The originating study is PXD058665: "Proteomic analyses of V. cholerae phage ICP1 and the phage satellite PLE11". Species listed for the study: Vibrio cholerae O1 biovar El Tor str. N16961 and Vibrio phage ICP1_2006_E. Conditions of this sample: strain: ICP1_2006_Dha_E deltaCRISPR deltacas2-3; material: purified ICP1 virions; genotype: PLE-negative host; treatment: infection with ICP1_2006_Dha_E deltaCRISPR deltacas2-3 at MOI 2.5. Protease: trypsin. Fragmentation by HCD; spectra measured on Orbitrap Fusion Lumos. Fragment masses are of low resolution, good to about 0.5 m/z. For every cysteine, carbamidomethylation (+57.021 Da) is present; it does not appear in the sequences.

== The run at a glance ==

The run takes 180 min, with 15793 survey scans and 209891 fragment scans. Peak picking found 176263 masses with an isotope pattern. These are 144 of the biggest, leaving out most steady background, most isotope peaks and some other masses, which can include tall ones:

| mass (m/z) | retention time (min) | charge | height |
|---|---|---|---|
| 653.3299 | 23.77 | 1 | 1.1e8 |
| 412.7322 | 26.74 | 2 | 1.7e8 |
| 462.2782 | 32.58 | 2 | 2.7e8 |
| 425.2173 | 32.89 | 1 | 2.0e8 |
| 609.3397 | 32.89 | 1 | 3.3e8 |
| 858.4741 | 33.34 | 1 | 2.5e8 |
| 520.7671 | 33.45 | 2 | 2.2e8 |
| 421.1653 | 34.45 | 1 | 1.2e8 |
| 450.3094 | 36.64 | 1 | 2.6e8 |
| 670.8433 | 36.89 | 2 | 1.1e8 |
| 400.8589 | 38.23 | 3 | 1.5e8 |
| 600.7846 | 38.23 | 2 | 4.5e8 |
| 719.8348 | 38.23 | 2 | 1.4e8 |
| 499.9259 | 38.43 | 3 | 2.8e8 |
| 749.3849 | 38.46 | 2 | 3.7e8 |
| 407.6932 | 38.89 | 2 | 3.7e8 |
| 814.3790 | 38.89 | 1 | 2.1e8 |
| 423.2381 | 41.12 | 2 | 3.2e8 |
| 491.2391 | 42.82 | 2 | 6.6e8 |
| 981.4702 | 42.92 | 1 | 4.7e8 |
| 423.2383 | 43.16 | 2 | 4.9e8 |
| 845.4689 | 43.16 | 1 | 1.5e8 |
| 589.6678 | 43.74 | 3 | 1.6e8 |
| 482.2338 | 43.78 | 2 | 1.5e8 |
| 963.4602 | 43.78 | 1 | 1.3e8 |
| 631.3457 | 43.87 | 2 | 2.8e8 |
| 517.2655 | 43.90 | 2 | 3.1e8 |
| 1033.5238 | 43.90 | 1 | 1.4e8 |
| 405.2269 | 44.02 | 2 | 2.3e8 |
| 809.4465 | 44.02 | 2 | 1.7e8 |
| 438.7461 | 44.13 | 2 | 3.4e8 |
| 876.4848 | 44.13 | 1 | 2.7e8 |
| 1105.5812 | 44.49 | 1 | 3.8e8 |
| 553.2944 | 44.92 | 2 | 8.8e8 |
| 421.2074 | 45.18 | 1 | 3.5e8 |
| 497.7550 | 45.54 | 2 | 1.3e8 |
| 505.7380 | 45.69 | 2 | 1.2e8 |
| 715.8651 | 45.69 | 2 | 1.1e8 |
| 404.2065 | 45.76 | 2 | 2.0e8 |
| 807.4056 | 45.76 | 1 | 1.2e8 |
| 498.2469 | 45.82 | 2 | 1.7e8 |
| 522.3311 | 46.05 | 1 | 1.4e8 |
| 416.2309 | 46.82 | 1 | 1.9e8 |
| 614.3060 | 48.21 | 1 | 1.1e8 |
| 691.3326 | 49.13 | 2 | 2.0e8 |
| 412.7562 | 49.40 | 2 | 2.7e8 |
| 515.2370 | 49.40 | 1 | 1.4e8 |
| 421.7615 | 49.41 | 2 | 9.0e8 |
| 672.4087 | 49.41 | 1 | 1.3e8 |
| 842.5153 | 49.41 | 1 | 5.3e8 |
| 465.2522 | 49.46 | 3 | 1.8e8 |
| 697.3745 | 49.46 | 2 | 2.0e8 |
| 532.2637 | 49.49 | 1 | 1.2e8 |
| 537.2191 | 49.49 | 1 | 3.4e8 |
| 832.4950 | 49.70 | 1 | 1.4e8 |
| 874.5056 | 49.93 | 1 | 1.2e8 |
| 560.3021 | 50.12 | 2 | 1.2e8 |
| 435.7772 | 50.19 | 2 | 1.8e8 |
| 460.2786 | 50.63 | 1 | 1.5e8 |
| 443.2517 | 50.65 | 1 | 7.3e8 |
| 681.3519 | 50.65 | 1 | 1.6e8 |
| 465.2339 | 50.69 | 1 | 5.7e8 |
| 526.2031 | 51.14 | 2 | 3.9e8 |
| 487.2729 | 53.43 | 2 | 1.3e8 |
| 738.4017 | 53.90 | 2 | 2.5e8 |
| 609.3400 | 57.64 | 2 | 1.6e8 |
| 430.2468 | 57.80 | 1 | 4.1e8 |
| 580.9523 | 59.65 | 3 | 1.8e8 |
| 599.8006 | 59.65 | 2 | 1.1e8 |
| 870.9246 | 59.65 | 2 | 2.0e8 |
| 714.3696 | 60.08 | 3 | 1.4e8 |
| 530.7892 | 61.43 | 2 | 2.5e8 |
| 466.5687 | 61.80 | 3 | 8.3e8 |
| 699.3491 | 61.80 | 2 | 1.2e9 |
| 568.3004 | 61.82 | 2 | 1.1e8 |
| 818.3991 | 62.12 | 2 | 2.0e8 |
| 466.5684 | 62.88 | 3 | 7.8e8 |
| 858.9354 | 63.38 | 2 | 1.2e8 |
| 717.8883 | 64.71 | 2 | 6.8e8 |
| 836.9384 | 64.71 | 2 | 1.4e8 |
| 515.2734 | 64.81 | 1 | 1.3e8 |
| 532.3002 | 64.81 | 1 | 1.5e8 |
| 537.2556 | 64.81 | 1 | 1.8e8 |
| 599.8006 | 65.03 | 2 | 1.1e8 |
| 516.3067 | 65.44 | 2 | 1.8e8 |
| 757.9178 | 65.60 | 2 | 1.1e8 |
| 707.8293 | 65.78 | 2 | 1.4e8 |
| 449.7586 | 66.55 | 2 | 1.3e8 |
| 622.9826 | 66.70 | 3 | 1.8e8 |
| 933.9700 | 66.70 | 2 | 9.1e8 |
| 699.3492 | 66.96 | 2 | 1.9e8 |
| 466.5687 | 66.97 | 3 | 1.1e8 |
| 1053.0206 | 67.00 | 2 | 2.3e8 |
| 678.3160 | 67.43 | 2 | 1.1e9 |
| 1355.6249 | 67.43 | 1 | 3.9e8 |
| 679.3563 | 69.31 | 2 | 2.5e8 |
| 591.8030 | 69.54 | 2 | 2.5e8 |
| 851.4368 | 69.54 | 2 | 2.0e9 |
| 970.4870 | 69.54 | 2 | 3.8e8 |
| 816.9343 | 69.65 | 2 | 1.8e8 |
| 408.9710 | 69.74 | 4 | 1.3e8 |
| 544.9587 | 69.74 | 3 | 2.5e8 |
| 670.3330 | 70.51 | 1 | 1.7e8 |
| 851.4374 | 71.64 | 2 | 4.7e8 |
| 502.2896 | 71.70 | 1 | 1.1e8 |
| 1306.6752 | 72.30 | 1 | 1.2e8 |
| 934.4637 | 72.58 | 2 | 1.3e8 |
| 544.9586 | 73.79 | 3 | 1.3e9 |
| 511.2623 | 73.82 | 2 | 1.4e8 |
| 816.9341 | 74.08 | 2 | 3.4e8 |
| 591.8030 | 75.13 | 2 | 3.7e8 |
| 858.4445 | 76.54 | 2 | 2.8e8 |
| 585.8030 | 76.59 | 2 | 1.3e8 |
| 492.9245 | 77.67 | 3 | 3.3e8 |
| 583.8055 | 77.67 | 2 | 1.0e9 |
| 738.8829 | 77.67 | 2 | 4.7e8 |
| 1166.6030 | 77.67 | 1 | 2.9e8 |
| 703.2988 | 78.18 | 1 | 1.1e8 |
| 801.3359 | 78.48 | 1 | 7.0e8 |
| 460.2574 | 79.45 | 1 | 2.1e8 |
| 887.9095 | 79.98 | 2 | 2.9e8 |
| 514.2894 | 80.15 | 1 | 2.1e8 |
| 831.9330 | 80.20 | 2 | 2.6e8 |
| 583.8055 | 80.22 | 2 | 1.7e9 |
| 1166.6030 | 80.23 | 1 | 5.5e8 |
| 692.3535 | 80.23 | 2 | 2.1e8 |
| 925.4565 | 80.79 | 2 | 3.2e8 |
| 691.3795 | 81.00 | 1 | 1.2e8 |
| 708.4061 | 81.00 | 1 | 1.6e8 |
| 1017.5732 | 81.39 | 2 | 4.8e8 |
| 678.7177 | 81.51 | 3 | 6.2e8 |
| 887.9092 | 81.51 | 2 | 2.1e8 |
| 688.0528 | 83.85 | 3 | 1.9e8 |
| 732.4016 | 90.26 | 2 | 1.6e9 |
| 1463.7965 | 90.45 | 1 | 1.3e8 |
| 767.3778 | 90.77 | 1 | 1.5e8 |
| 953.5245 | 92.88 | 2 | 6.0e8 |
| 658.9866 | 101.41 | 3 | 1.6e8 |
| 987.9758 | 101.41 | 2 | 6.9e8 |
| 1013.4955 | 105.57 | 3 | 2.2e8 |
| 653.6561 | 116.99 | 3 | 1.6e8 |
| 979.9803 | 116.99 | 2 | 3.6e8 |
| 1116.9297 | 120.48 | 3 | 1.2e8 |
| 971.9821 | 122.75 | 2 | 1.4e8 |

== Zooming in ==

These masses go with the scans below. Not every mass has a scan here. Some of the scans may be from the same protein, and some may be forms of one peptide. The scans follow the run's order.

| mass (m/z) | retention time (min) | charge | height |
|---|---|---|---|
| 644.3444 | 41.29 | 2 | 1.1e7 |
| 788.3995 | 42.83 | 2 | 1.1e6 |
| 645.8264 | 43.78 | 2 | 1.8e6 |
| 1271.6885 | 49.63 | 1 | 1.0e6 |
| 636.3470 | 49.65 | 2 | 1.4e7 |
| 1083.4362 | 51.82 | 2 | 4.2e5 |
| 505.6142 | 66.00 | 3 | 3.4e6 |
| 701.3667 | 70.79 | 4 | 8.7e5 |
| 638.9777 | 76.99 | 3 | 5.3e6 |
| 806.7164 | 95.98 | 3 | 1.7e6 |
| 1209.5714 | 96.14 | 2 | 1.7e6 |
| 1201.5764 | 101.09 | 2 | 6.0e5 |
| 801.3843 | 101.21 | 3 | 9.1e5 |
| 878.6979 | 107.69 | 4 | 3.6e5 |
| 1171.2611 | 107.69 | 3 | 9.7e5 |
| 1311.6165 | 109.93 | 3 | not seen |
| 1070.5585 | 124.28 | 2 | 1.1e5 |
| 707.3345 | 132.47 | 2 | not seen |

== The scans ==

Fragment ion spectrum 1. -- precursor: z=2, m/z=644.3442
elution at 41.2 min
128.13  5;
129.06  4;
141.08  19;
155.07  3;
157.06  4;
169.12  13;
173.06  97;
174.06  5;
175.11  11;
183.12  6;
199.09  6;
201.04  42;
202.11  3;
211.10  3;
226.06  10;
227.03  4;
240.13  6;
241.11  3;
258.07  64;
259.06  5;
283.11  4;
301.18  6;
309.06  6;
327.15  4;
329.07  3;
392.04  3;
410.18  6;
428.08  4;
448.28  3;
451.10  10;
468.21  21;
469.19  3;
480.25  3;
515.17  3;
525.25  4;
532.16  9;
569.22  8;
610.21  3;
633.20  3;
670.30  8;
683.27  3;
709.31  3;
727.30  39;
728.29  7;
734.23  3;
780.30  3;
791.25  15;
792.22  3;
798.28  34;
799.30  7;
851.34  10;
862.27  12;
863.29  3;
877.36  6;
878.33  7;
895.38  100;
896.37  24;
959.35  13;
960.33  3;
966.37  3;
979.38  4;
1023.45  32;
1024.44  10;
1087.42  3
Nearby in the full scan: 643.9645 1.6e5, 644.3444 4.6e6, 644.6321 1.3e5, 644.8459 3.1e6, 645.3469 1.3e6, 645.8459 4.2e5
Call: TVGAPAGTTPIM(ox)R
Match confidence: 0.99
Other possibilities: none
Interpreted peaks: 157.06: y(1)-H2O, 173.06: a(2), 175.11: y(1), 183.12: b(2)-H2O, 201.04: b(2), 240.13: b(3)-H2O, 258.07: b(3), 329.07: b(4), 515.17: y(4)-NH3, 532.16: y(4), 633.20: y(5), 734.23: y(6), 791.25: y(7), 792.22: y(7) iso1, 862.27: y(8), 863.29: y(8) iso1, 959.35: y(9), 960.33: y(9) iso1, 966.37: b(11), 1087.42: y(11)

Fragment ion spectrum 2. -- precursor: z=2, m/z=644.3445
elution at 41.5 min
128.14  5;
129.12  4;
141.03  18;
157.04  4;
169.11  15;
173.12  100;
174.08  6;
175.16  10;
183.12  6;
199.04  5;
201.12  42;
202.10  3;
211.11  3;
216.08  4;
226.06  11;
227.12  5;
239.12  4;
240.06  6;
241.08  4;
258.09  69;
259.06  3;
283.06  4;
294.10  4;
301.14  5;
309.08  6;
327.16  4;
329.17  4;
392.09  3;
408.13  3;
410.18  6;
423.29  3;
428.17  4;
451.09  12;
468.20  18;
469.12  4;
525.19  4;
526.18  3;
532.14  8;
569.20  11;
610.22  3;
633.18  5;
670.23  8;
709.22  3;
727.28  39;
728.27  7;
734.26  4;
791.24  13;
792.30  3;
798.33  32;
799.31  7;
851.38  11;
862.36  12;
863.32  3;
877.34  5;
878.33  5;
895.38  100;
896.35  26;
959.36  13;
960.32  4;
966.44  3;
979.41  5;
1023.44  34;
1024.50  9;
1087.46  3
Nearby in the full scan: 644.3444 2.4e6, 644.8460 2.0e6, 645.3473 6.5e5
Same precursor as scan 1 and at about the same time. Shared peaks include that scan's y(1), y(4), y(5), y(6), y(7), y(8), y(9) and y(11).
Call: TVGAPAGTTPIM(ox)R
Match confidence: 0.99
Other possibilities: none
Interpreted peaks: 157.04: y(1)-H2O, 173.12: a(2), 175.16: y(1), 183.12: b(2)-H2O, 201.12: b(2), 240.06: b(3)-H2O, 258.09: b(3), 301.14: a(4), 329.17: b(4), 408.13: b(5)-H2O, 532.14: y(4), 633.18: y(5), 734.26: y(6), 791.24: y(7), 792.30: y(7) iso1, 862.36: y(8), 863.32: y(8) iso1, 959.36: y(9), 960.32: y(9) iso1, 966.44: b(11), 1087.46: y(11)

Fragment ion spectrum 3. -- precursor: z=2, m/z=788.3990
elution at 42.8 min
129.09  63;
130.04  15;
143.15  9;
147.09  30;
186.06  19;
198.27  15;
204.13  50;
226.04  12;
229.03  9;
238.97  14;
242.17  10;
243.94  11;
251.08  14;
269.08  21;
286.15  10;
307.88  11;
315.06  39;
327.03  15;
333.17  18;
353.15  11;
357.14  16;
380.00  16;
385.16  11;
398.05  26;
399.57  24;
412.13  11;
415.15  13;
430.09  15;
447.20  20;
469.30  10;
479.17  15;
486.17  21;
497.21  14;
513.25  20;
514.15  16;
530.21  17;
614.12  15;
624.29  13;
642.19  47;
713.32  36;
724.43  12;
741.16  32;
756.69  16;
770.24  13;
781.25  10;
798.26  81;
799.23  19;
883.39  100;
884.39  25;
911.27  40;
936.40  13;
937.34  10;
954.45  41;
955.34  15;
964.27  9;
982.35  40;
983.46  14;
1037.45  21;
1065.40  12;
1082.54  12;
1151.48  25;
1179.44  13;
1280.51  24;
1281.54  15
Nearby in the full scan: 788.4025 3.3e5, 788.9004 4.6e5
Call: EREVQVGIAM(ox)NEGK
Match confidence: 0.99
Other possibilities: none
Interpreted peaks: 129.09: y(1)-H2O, 147.09: y(1), 186.06: y(2)-H2O, 204.13: y(2), 269.08: b(2)-NH3, 286.15: b(2), 315.06: y(3)-H2O, 333.17: y(3), 398.05: b(3)-NH3, 415.15: b(3), 430.09: y(4)-NH3, 447.20: y(4), 486.17: a(4), 497.21: b(4)-NH3, 614.12: a(5), 624.29: b(5)-H2O, 642.19: b(5), 713.32: a(6), 741.16: b(6), 781.25: b(7)-NH3, 798.26: b(7), 799.23: b(7) iso1, 911.27: b(8), 964.27: b(9)-H2O, 982.35: b(9), 983.46: b(9) iso1

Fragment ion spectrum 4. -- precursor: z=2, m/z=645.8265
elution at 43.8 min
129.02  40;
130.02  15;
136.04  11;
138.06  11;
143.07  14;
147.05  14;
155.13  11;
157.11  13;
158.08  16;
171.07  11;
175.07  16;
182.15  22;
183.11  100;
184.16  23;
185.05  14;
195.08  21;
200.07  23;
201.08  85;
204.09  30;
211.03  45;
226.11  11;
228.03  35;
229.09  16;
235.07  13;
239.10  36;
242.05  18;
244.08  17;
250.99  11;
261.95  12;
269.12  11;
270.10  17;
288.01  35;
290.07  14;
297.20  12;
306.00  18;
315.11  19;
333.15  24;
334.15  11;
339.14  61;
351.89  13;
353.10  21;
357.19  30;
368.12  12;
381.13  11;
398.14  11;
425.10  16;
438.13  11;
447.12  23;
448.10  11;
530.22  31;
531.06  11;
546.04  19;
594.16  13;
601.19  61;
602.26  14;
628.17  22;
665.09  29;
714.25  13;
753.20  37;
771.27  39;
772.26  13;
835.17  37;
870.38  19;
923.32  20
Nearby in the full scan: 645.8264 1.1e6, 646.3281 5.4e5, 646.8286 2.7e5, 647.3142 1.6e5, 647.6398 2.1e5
Against scan 3, the neutral mass is about 285.14 Da lighter. Recurring here: scan 3's y(1), y(2), y(3) and y(4). Moved by the same mass: that scan's b(5) to 357.19 (b(3) here).
Call: EVQVGIAM(ox)NEGK
Match confidence: 0.99
Other possibilities: none
Interpreted peaks: 129.02: y(1)-H2O, 147.05: y(1), 201.08: a(2), 204.09: y(2), 211.03: b(2)-H2O, 315.11: y(3)-H2O, 333.15: y(3), 339.14: b(3)-H2O, 357.19: b(3), 438.13: b(4)-H2O, 447.12: y(4), 594.16: y(5), 665.09: y(6), 835.17: y(8)

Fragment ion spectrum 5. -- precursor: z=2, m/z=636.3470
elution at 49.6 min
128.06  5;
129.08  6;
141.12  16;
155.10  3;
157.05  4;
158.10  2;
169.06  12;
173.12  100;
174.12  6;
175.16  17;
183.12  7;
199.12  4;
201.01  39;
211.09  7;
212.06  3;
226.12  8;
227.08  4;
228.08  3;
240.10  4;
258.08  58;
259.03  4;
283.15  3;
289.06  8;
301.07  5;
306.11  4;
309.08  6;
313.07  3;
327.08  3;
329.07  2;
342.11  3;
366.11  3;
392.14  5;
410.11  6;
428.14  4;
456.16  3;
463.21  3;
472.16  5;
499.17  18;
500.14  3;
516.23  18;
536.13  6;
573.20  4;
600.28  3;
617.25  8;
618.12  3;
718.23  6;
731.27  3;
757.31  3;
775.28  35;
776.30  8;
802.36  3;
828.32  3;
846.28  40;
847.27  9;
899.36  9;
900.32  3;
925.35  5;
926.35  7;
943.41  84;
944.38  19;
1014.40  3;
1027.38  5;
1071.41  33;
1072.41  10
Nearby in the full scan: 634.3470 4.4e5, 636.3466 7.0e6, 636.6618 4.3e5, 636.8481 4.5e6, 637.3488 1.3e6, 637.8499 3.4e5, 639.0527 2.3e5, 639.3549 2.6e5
Compared with scan 1, this peptide measures about 15.99 Da lighter. Shared peaks include scan 1's b(2), b(3), b(4) and y(1). Moved by the same mass: that scan's y(4) to 516.23, y(5) to 617.25, y(6) to 718.23, y(7) to 775.28, y(8) to 846.28.
Call: TVGAPAGTTPIMR
Match confidence: 0.99
Other possibilities: none
Interpreted peaks: 157.05: y(1)-H2O, 173.12: a(2), 175.16: y(1), 183.12: b(2)-H2O, 201.01: b(2), 240.10: b(3)-H2O, 258.08: b(3), 289.06: y(2)-NH3, 301.07: a(4), 306.11: y(2), 329.07: b(4), 472.16: y(9)(2+), 499.17: y(4)-NH3, 500.14: y(4)-NH3 iso1, 516.23: y(4), 600.28: y(5)-NH3, 617.25: y(5), 618.12: y(5) iso1, 718.23: y(6), 757.31: y(7)-H2O, 775.28: y(7), 776.30: y(7) iso1, 828.32: y(8)-H2O, 846.28: y(8), 847.27: y(8) iso1, 925.35: y(9)-H2O, 926.35: y(9)-NH3, 943.41: y(9), 944.38: y(9) iso1, 1014.40: y(10), 1071.41: y(11), 1072.41: y(11) iso1

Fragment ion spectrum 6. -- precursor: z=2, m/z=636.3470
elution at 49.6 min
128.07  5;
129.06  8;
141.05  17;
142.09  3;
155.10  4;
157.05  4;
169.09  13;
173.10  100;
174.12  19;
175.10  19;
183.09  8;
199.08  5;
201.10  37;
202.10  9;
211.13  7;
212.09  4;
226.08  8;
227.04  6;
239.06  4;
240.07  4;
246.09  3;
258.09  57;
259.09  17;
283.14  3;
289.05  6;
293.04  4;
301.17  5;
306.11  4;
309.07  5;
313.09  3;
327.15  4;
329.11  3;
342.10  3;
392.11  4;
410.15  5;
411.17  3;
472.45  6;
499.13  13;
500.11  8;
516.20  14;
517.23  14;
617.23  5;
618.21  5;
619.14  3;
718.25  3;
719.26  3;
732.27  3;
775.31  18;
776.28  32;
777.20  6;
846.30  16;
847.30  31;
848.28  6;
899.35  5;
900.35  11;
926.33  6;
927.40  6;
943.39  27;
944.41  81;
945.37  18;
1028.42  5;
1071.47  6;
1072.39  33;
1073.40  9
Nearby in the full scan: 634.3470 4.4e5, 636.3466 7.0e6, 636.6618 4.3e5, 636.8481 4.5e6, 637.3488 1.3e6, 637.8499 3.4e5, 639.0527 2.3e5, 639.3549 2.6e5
Same precursor as scan 5 and at about the same time. Recurring here: that scan's y(2), y(4), y(5), y(6), y(7), y(8), y(9) and y(11).
Call: TVGAPAGTTPIMR
Match confidence: 0.99
Other possibilities: none
Interpreted peaks: 157.05: y(1)-H2O, 173.10: a(2), 183.09: b(2)-H2O, 201.10: b(2), 240.07: b(3)-H2O, 258.09: b(3), 289.05: y(2)-NH3, 301.17: a(4), 306.11: y(2), 329.11: b(4), 516.20: y(4), 617.23: y(5), 718.25: y(6), 775.31: y(7), 846.30: y(8), 926.33: y(9)-NH3, 943.39: y(9), 1071.47: y(11)

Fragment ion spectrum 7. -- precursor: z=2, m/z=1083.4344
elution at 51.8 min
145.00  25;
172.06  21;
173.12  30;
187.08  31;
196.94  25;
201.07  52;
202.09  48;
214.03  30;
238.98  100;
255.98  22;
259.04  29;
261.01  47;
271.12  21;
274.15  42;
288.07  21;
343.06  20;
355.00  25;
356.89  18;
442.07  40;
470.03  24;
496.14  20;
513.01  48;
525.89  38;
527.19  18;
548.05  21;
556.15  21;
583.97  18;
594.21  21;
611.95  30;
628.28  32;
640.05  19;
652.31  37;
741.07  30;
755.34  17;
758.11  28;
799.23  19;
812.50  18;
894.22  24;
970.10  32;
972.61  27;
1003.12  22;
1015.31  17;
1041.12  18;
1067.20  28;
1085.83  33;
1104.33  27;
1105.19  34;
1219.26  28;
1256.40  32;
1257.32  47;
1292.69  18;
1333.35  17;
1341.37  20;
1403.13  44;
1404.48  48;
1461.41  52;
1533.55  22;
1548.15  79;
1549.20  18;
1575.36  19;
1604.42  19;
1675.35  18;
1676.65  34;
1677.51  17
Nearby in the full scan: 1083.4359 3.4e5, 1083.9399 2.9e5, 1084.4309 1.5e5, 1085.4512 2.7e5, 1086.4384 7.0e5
Call: none found

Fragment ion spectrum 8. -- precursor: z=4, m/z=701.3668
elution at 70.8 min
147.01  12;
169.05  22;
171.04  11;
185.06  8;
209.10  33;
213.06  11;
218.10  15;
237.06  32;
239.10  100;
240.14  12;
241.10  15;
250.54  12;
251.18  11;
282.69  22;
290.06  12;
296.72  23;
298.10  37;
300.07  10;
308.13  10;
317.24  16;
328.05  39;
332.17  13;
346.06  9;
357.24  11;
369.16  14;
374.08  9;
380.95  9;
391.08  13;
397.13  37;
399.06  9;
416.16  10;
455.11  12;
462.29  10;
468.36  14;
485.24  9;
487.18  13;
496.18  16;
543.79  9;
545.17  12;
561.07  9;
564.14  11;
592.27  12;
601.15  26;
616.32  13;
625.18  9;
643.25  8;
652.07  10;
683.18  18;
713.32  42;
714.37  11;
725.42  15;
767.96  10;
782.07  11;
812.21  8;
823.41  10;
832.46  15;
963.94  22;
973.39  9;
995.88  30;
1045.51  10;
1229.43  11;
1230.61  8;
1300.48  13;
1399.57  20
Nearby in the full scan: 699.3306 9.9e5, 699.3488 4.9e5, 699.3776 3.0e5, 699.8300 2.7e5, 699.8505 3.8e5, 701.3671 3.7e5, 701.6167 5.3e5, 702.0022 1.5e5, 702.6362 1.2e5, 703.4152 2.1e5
Call: HVAM(ox)HVAASRPEFLTPDDVPAEVVAK
Match confidence: 0.99
Other possibilities: none
Interpreted peaks: 147.01: y(1), 209.10: a(2), 218.10: y(2), 237.06: b(2), 290.06: b(3)-H2O, 296.72: b(5)(2+), 308.13: b(3), 317.24: y(3), 346.06: b(6)(2+), 357.24: y(7)(2+), 416.16: y(4), 455.11: b(4), 545.17: y(5), 592.27: b(5), 616.32: y(6), 652.07: b(12)(2+), 713.32: y(7), 714.37: y(7) iso1, 725.42: b(13)(2+), 782.07: b(14)(2+), 812.21: y(8), 832.46: b(15)(2+) or y(23)(3+), 995.88: b(18)(2+), 1045.51: b(19)(2+)

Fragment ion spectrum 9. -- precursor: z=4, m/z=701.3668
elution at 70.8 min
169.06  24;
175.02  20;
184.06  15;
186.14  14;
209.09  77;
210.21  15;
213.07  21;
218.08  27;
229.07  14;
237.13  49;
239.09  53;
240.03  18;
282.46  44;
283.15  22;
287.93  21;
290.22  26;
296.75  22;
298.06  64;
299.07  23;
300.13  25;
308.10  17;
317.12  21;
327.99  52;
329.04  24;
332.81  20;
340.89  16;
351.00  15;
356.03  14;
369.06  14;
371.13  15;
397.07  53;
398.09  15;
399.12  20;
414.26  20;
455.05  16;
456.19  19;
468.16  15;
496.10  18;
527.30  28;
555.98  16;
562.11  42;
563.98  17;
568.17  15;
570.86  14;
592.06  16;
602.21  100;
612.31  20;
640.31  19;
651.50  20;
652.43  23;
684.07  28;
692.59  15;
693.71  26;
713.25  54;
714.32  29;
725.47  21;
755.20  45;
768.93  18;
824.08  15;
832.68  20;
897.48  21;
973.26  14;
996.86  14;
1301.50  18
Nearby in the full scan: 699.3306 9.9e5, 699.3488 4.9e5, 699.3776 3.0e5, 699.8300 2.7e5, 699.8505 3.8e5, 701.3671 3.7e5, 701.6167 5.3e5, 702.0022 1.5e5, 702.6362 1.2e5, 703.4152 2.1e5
Same precursor as scan 8 and at about the same time. Recurring here: scan 8's b(3), b(4), b(5), b(5)(2+), b(13)(2+), y(2), y(3) and y(7).
Call: HVAM(ox)HVAASRPEFLTPDDVPAEVVAK
Match confidence: 0.90
Other possibilities: none
Interpreted peaks: 209.09: a(2), 218.08: y(2), 237.13: b(2), 296.75: b(5)(2+), 300.13: y(3)-NH3, 308.10: b(3), 317.12: y(3), 399.12: y(4)-NH3, 455.05: b(4), 527.30: y(5)-H2O, 592.06: b(5), 713.25: y(7), 714.32: y(7) iso1, 725.47: b(13)(2+), 832.68: b(15)(2+) or y(23)(3+)

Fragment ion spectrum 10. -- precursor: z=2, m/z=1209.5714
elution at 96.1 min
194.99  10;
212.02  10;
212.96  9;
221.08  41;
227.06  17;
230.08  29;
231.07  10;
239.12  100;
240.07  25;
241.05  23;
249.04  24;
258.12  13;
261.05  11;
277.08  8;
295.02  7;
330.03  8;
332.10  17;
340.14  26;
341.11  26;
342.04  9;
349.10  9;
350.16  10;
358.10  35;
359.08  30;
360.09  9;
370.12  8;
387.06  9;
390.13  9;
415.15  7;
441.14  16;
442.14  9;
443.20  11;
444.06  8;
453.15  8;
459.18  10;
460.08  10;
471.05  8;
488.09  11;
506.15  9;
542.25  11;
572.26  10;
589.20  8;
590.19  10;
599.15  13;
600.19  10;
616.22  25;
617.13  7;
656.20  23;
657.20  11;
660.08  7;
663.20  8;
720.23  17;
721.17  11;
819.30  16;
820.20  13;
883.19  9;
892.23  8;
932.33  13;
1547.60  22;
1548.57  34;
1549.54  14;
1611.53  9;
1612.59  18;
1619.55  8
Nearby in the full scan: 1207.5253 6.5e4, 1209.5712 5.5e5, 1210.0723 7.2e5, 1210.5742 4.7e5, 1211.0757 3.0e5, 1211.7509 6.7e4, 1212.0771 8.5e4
Call: TFTQEEAPELFEIYGGTM(ox)PNK
Match confidence: 0.90
Other possibilities: none
Interpreted peaks: 221.08: a(2), 249.04: b(2), 261.05: y(2), 332.10: b(3)-H2O, 340.14: y(3)-H2O, 341.11: y(3)-NH3, 350.16: b(3), 358.10: y(3), 460.08: b(4)-H2O, 488.09: y(4)-NH3, 590.19: b(5)-NH3, 663.20: y(6), 720.23: y(7), 721.17: y(7) iso1, 883.19: y(8), 1611.53: y(14)

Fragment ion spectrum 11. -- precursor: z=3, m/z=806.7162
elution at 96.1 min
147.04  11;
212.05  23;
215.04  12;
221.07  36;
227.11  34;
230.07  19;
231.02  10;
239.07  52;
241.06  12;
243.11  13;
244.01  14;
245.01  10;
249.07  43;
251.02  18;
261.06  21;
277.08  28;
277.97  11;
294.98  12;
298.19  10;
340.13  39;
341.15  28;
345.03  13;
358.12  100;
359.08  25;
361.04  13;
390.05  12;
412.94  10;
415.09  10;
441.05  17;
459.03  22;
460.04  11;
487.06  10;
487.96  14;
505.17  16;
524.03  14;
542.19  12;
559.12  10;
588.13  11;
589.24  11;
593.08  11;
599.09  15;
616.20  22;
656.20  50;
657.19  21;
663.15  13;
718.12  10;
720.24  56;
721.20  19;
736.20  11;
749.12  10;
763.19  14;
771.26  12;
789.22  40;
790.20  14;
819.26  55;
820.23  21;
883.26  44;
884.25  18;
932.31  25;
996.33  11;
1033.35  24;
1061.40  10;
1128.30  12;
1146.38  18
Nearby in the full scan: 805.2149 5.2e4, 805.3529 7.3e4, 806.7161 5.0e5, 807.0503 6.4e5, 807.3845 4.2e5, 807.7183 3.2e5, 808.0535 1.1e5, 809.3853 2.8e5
The same neutral mass as scan 10, in a different charge state and at about the same time. Shared peaks include scan 10's b(2), y(2), y(3), y(6), y(7) and y(8).
Call: TFTQEEAPELFEIYGGTM(ox)PNK
Match confidence: 0.99
Other possibilities: none
Interpreted peaks: 147.04: y(1), 221.07: a(2), 243.11: y(2)-H2O, 244.01: y(2)-NH3, 249.07: b(2), 261.06: y(2), 340.13: y(3)-H2O, 358.12: y(3), 359.08: y(3) iso1, 505.17: y(4), 589.24: b(5)-H2O or y(5)-NH3, 663.15: y(6), 720.24: y(7), 721.20: y(7) iso1, 736.20: b(6), 789.22: b(7)-H2O, 883.26: y(8), 884.25: y(8) iso1, 996.33: y(9), 1033.35: b(9), 1146.38: b(10)

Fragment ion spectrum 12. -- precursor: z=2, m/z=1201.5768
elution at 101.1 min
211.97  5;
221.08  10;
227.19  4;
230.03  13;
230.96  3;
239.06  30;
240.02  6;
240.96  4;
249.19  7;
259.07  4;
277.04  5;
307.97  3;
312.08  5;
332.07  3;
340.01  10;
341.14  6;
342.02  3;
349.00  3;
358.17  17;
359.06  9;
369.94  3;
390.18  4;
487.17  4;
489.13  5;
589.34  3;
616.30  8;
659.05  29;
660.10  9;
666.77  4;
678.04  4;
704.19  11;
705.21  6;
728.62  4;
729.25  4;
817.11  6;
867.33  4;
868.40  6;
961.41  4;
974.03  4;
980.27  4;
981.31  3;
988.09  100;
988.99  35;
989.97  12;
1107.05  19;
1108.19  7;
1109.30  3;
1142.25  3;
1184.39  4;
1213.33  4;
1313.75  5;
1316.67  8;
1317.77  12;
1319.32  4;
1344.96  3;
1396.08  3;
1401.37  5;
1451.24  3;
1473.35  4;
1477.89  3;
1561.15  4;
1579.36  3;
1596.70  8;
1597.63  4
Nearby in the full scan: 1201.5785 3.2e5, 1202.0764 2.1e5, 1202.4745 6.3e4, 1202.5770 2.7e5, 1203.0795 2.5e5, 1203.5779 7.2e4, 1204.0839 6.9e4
Compared with scan 11, the neutral mass is about 15.99 Da lighter. Shared peaks include scan 11's b(2) and y(3). Moved by the same mass: that scan's y(4) to 489.13, y(7) to 704.19, y(8) to 867.33, y(9) to 980.27.
Call: TFTQEEAPELFEIYGGTMPNK
Match confidence: 0.90
Other possibilities: none
Interpreted peaks: 221.08: a(2), 249.19: b(2), 332.07: b(3)-H2O, 340.01: y(3)-H2O, 358.17: y(3), 489.13: y(4), 589.34: b(5)-H2O, 704.19: y(7), 705.21: y(7) iso1, 867.33: y(8), 980.27: y(9)

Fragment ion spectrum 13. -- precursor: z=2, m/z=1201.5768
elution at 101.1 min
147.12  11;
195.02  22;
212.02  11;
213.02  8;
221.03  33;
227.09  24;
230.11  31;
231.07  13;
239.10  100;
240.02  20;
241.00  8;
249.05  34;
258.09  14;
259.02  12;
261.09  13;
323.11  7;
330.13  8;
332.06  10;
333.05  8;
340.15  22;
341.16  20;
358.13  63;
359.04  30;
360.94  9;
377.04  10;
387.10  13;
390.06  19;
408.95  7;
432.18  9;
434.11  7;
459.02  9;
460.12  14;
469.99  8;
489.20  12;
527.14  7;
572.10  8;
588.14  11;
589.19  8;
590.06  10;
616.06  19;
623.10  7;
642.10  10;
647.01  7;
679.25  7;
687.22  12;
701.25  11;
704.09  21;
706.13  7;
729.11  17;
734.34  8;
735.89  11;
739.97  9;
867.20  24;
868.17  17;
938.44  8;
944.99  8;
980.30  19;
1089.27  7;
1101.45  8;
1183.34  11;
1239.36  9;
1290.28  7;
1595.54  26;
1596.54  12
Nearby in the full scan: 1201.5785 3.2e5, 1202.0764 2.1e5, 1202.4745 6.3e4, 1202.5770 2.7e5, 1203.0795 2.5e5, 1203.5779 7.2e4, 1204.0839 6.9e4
Same precursor as scan 12 and at about the same time. Shared peaks include scan 12's b(2), y(3), y(4), y(7), y(8) and y(9).
Call: TFTQEEAPELFEIYGGTMPNK
Match confidence: 0.99
Other possibilities: none
Interpreted peaks: 147.12: y(1), 221.03: a(2), 249.05: b(2), 261.09: y(2), 332.06: b(3)-H2O, 340.15: y(3)-H2O, 358.13: y(3), 460.12: b(4)-H2O, 489.20: y(4), 572.10: y(5)-H2O, 590.06: y(5) or b(5)-NH3, 647.01: y(6), 687.22: y(7)-NH3, 704.09: y(7), 867.20: y(8), 868.17: y(8) iso1, 980.30: y(9), 1239.36: y(11)-NH3, 1595.54: y(14), 1596.54: y(14) iso1

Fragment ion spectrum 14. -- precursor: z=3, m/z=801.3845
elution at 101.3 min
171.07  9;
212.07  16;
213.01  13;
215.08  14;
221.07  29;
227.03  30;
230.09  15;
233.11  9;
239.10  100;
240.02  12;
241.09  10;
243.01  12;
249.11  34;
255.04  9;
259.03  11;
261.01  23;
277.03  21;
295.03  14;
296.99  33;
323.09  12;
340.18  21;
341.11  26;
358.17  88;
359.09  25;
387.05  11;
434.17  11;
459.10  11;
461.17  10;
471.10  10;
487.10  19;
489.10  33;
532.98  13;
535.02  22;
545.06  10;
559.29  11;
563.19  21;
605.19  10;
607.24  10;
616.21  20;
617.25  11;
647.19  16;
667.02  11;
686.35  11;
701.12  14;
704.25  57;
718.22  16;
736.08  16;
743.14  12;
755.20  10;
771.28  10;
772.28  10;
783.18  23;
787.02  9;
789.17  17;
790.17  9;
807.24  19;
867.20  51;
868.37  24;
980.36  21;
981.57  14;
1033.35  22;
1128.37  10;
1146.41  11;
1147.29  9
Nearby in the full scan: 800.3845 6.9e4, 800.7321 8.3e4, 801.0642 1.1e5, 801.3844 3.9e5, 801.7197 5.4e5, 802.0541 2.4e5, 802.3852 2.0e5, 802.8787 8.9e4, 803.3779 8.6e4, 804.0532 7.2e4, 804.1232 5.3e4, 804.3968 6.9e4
Same neutral mass as scan 12, in a different charge state and at about the same time. Recurring here: scan 12's b(2), y(3), y(4), y(7), y(8) and y(9).
Call: TFTQEEAPELFEIYGGTMPNK
Match confidence: 0.99
Other possibilities: none
Interpreted peaks: 221.07: a(2), 243.01: y(2)-H2O, 249.11: b(2), 261.01: y(2), 341.11: y(3)-NH3, 358.17: y(3), 359.09: y(3) iso1, 434.17: y(8)(2+), 471.10: y(4)-H2O, 489.10: y(4), 607.24: b(5), 647.19: y(6), 704.25: y(7), 718.22: b(6)-H2O, 807.24: b(7), 867.20: y(8), 868.37: y(8) iso1, 980.36: y(9), 1033.35: b(9), 1128.37: b(20)(2+) or b(10)-H2O, 1146.41: b(10), 1147.29: b(10) iso1

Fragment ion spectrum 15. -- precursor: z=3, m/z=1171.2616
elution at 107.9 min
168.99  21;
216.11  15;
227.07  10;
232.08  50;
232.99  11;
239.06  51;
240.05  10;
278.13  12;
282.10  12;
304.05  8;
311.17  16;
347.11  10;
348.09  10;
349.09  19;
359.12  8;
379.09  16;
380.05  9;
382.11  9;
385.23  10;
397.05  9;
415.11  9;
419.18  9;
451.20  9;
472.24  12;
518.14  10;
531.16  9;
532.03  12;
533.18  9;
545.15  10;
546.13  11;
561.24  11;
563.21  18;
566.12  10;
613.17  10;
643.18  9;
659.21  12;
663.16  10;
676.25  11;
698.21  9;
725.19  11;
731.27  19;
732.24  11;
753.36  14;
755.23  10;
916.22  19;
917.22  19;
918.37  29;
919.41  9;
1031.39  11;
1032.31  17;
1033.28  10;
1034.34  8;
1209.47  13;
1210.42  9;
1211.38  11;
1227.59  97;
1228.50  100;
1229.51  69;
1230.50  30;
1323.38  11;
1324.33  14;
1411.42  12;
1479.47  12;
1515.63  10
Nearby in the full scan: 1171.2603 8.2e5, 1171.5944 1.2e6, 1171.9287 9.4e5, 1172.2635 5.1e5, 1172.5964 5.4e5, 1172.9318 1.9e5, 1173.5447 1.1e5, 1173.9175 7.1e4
Call: LLTNYAPPSPTCIYYQDSSIPVNSVSIIADGR
Match confidence: 0.90
Other possibilities: none
Interpreted peaks: 227.07: b(2), 232.08: y(2), 347.11: y(3), 531.16: y(5), 659.21: b(6)-NH3, 676.25: b(6), 731.27: y(7), 732.24: y(7) iso1, 755.23: b(7)-H2O, 1031.39: y(10), 1209.47: y(12)-H2O, 1210.42: y(12)-H2O iso1, 1227.59: y(12)

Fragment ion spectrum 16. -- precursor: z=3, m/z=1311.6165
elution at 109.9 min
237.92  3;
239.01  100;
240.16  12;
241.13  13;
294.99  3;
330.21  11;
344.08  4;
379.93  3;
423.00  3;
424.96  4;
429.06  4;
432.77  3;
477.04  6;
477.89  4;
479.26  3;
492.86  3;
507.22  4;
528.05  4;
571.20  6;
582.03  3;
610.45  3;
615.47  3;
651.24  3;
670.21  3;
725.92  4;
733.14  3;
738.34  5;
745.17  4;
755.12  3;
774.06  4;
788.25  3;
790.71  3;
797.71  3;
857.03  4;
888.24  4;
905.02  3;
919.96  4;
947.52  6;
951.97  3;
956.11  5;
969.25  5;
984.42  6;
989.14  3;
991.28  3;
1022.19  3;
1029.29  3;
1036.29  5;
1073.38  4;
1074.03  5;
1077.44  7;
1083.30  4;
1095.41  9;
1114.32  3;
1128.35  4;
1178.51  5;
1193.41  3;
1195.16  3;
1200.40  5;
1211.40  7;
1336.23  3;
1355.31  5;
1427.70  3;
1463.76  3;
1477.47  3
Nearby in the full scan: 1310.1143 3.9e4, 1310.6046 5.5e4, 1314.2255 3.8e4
Call: unassigned

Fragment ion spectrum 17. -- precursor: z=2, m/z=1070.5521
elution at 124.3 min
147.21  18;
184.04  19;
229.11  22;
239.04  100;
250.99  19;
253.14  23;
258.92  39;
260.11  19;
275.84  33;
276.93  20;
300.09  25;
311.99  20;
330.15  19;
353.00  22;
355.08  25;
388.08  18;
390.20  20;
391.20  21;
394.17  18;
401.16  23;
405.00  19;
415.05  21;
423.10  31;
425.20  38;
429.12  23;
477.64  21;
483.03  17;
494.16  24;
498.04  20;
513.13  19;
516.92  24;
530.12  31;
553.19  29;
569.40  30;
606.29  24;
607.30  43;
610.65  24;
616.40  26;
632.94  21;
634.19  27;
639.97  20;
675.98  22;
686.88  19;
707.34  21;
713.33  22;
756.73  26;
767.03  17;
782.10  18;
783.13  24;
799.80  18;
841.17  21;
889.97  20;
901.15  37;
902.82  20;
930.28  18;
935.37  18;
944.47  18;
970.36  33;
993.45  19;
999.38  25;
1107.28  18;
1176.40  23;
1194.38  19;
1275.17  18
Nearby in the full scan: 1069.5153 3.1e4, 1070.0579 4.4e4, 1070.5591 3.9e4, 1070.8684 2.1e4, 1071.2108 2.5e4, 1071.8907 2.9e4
Call: ADLEM(ox)QIESLKEELAYLK isolated at M+1
Match confidence: 0.50
Other possibilities: ADLEM(ox)Q(deam)IESLKEELAYLK (confidence 0.30); something unlisted (confidence 0.20)
Either deamidation, or the instrument picked a heavier isotope.
Interpreted peaks for the leading candidate: 260.11: y(2), 300.09: b(3), 401.16: a(4), 423.10: y(3), 429.12: b(4), 494.16: y(4), 607.30: y(5), 993.45: y(8)

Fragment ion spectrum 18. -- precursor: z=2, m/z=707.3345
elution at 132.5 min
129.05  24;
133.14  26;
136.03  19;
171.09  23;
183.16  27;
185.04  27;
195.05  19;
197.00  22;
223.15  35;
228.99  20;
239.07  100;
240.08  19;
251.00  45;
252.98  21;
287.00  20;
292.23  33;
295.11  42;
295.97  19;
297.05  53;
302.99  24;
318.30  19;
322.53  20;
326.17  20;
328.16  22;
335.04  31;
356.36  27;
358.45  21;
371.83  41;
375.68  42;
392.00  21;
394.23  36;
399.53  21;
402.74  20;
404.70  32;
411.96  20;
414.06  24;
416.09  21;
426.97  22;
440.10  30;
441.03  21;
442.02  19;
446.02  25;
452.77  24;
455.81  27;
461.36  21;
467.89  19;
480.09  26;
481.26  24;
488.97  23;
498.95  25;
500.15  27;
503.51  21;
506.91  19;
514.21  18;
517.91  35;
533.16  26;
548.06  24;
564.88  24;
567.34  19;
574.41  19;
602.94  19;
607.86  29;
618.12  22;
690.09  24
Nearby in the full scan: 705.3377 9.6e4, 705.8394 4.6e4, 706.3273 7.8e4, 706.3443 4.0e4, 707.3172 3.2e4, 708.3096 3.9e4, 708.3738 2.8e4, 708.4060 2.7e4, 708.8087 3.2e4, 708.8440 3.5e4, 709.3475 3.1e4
Call: unidentified

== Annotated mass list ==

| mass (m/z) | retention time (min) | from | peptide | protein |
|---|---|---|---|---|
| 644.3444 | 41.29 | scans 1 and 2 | TVGAPAGTTPIM(ox)R | ORF71 |
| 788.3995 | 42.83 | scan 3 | EREVQVGIAM(ox)NEGK | tsf |
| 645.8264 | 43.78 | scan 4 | EVQVGIAM(ox)NEGK | tsf |
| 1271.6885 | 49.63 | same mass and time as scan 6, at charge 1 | TVGAPAGTTPIMR | ORF71 |
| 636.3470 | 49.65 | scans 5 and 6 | TVGAPAGTTPIMR | ORF71 |
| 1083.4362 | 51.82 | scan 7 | not assigned | - |
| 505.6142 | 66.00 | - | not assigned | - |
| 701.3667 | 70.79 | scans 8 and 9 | HVAM(ox)HVAASRPEFLTPDDVPAEVVAK | tsf |
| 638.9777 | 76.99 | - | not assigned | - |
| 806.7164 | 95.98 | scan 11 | TFTQEEAPELFEIYGGTM(ox)PNK | ORF71 |
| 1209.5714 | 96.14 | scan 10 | TFTQEEAPELFEIYGGTM(ox)PNK | ORF71 |
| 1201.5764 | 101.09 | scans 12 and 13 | TFTQEEAPELFEIYGGTMPNK | ORF71 |
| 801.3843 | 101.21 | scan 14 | TFTQEEAPELFEIYGGTMPNK | ORF71 |
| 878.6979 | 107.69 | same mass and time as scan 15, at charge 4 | LLTNYAPPSPTCIYYQDSSIPVNSVSIIADGR | ORF71 |
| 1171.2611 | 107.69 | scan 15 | LLTNYAPPSPTCIYYQDSSIPVNSVSIIADGR | ORF71 |
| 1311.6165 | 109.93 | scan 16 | not assigned | - |
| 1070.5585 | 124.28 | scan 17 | ADLEM(ox)QIESLKEELAYLK isolated at M+1 (uncertain) | KRT14 of Homo sapiens (or a close relative), a contaminant, if the peptide is right |
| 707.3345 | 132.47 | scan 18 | not assigned | - |

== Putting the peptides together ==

- Scans 1, 2, 5, 6, 10, 11, 12, 13, 14 and 15: 3 peptides of Uncharacterized protein ORF71 (ORF71, F1D193, Vibrio phage ICP1). These scans cover residues 53-118 of its 120 residues.
- Scans 3, 4, 8 and 9: 3 peptides of Elongation factor Ts (tsf, Q9KPV3, Vibrio cholerae). These scans cover residues 165-204 of its 280 residues.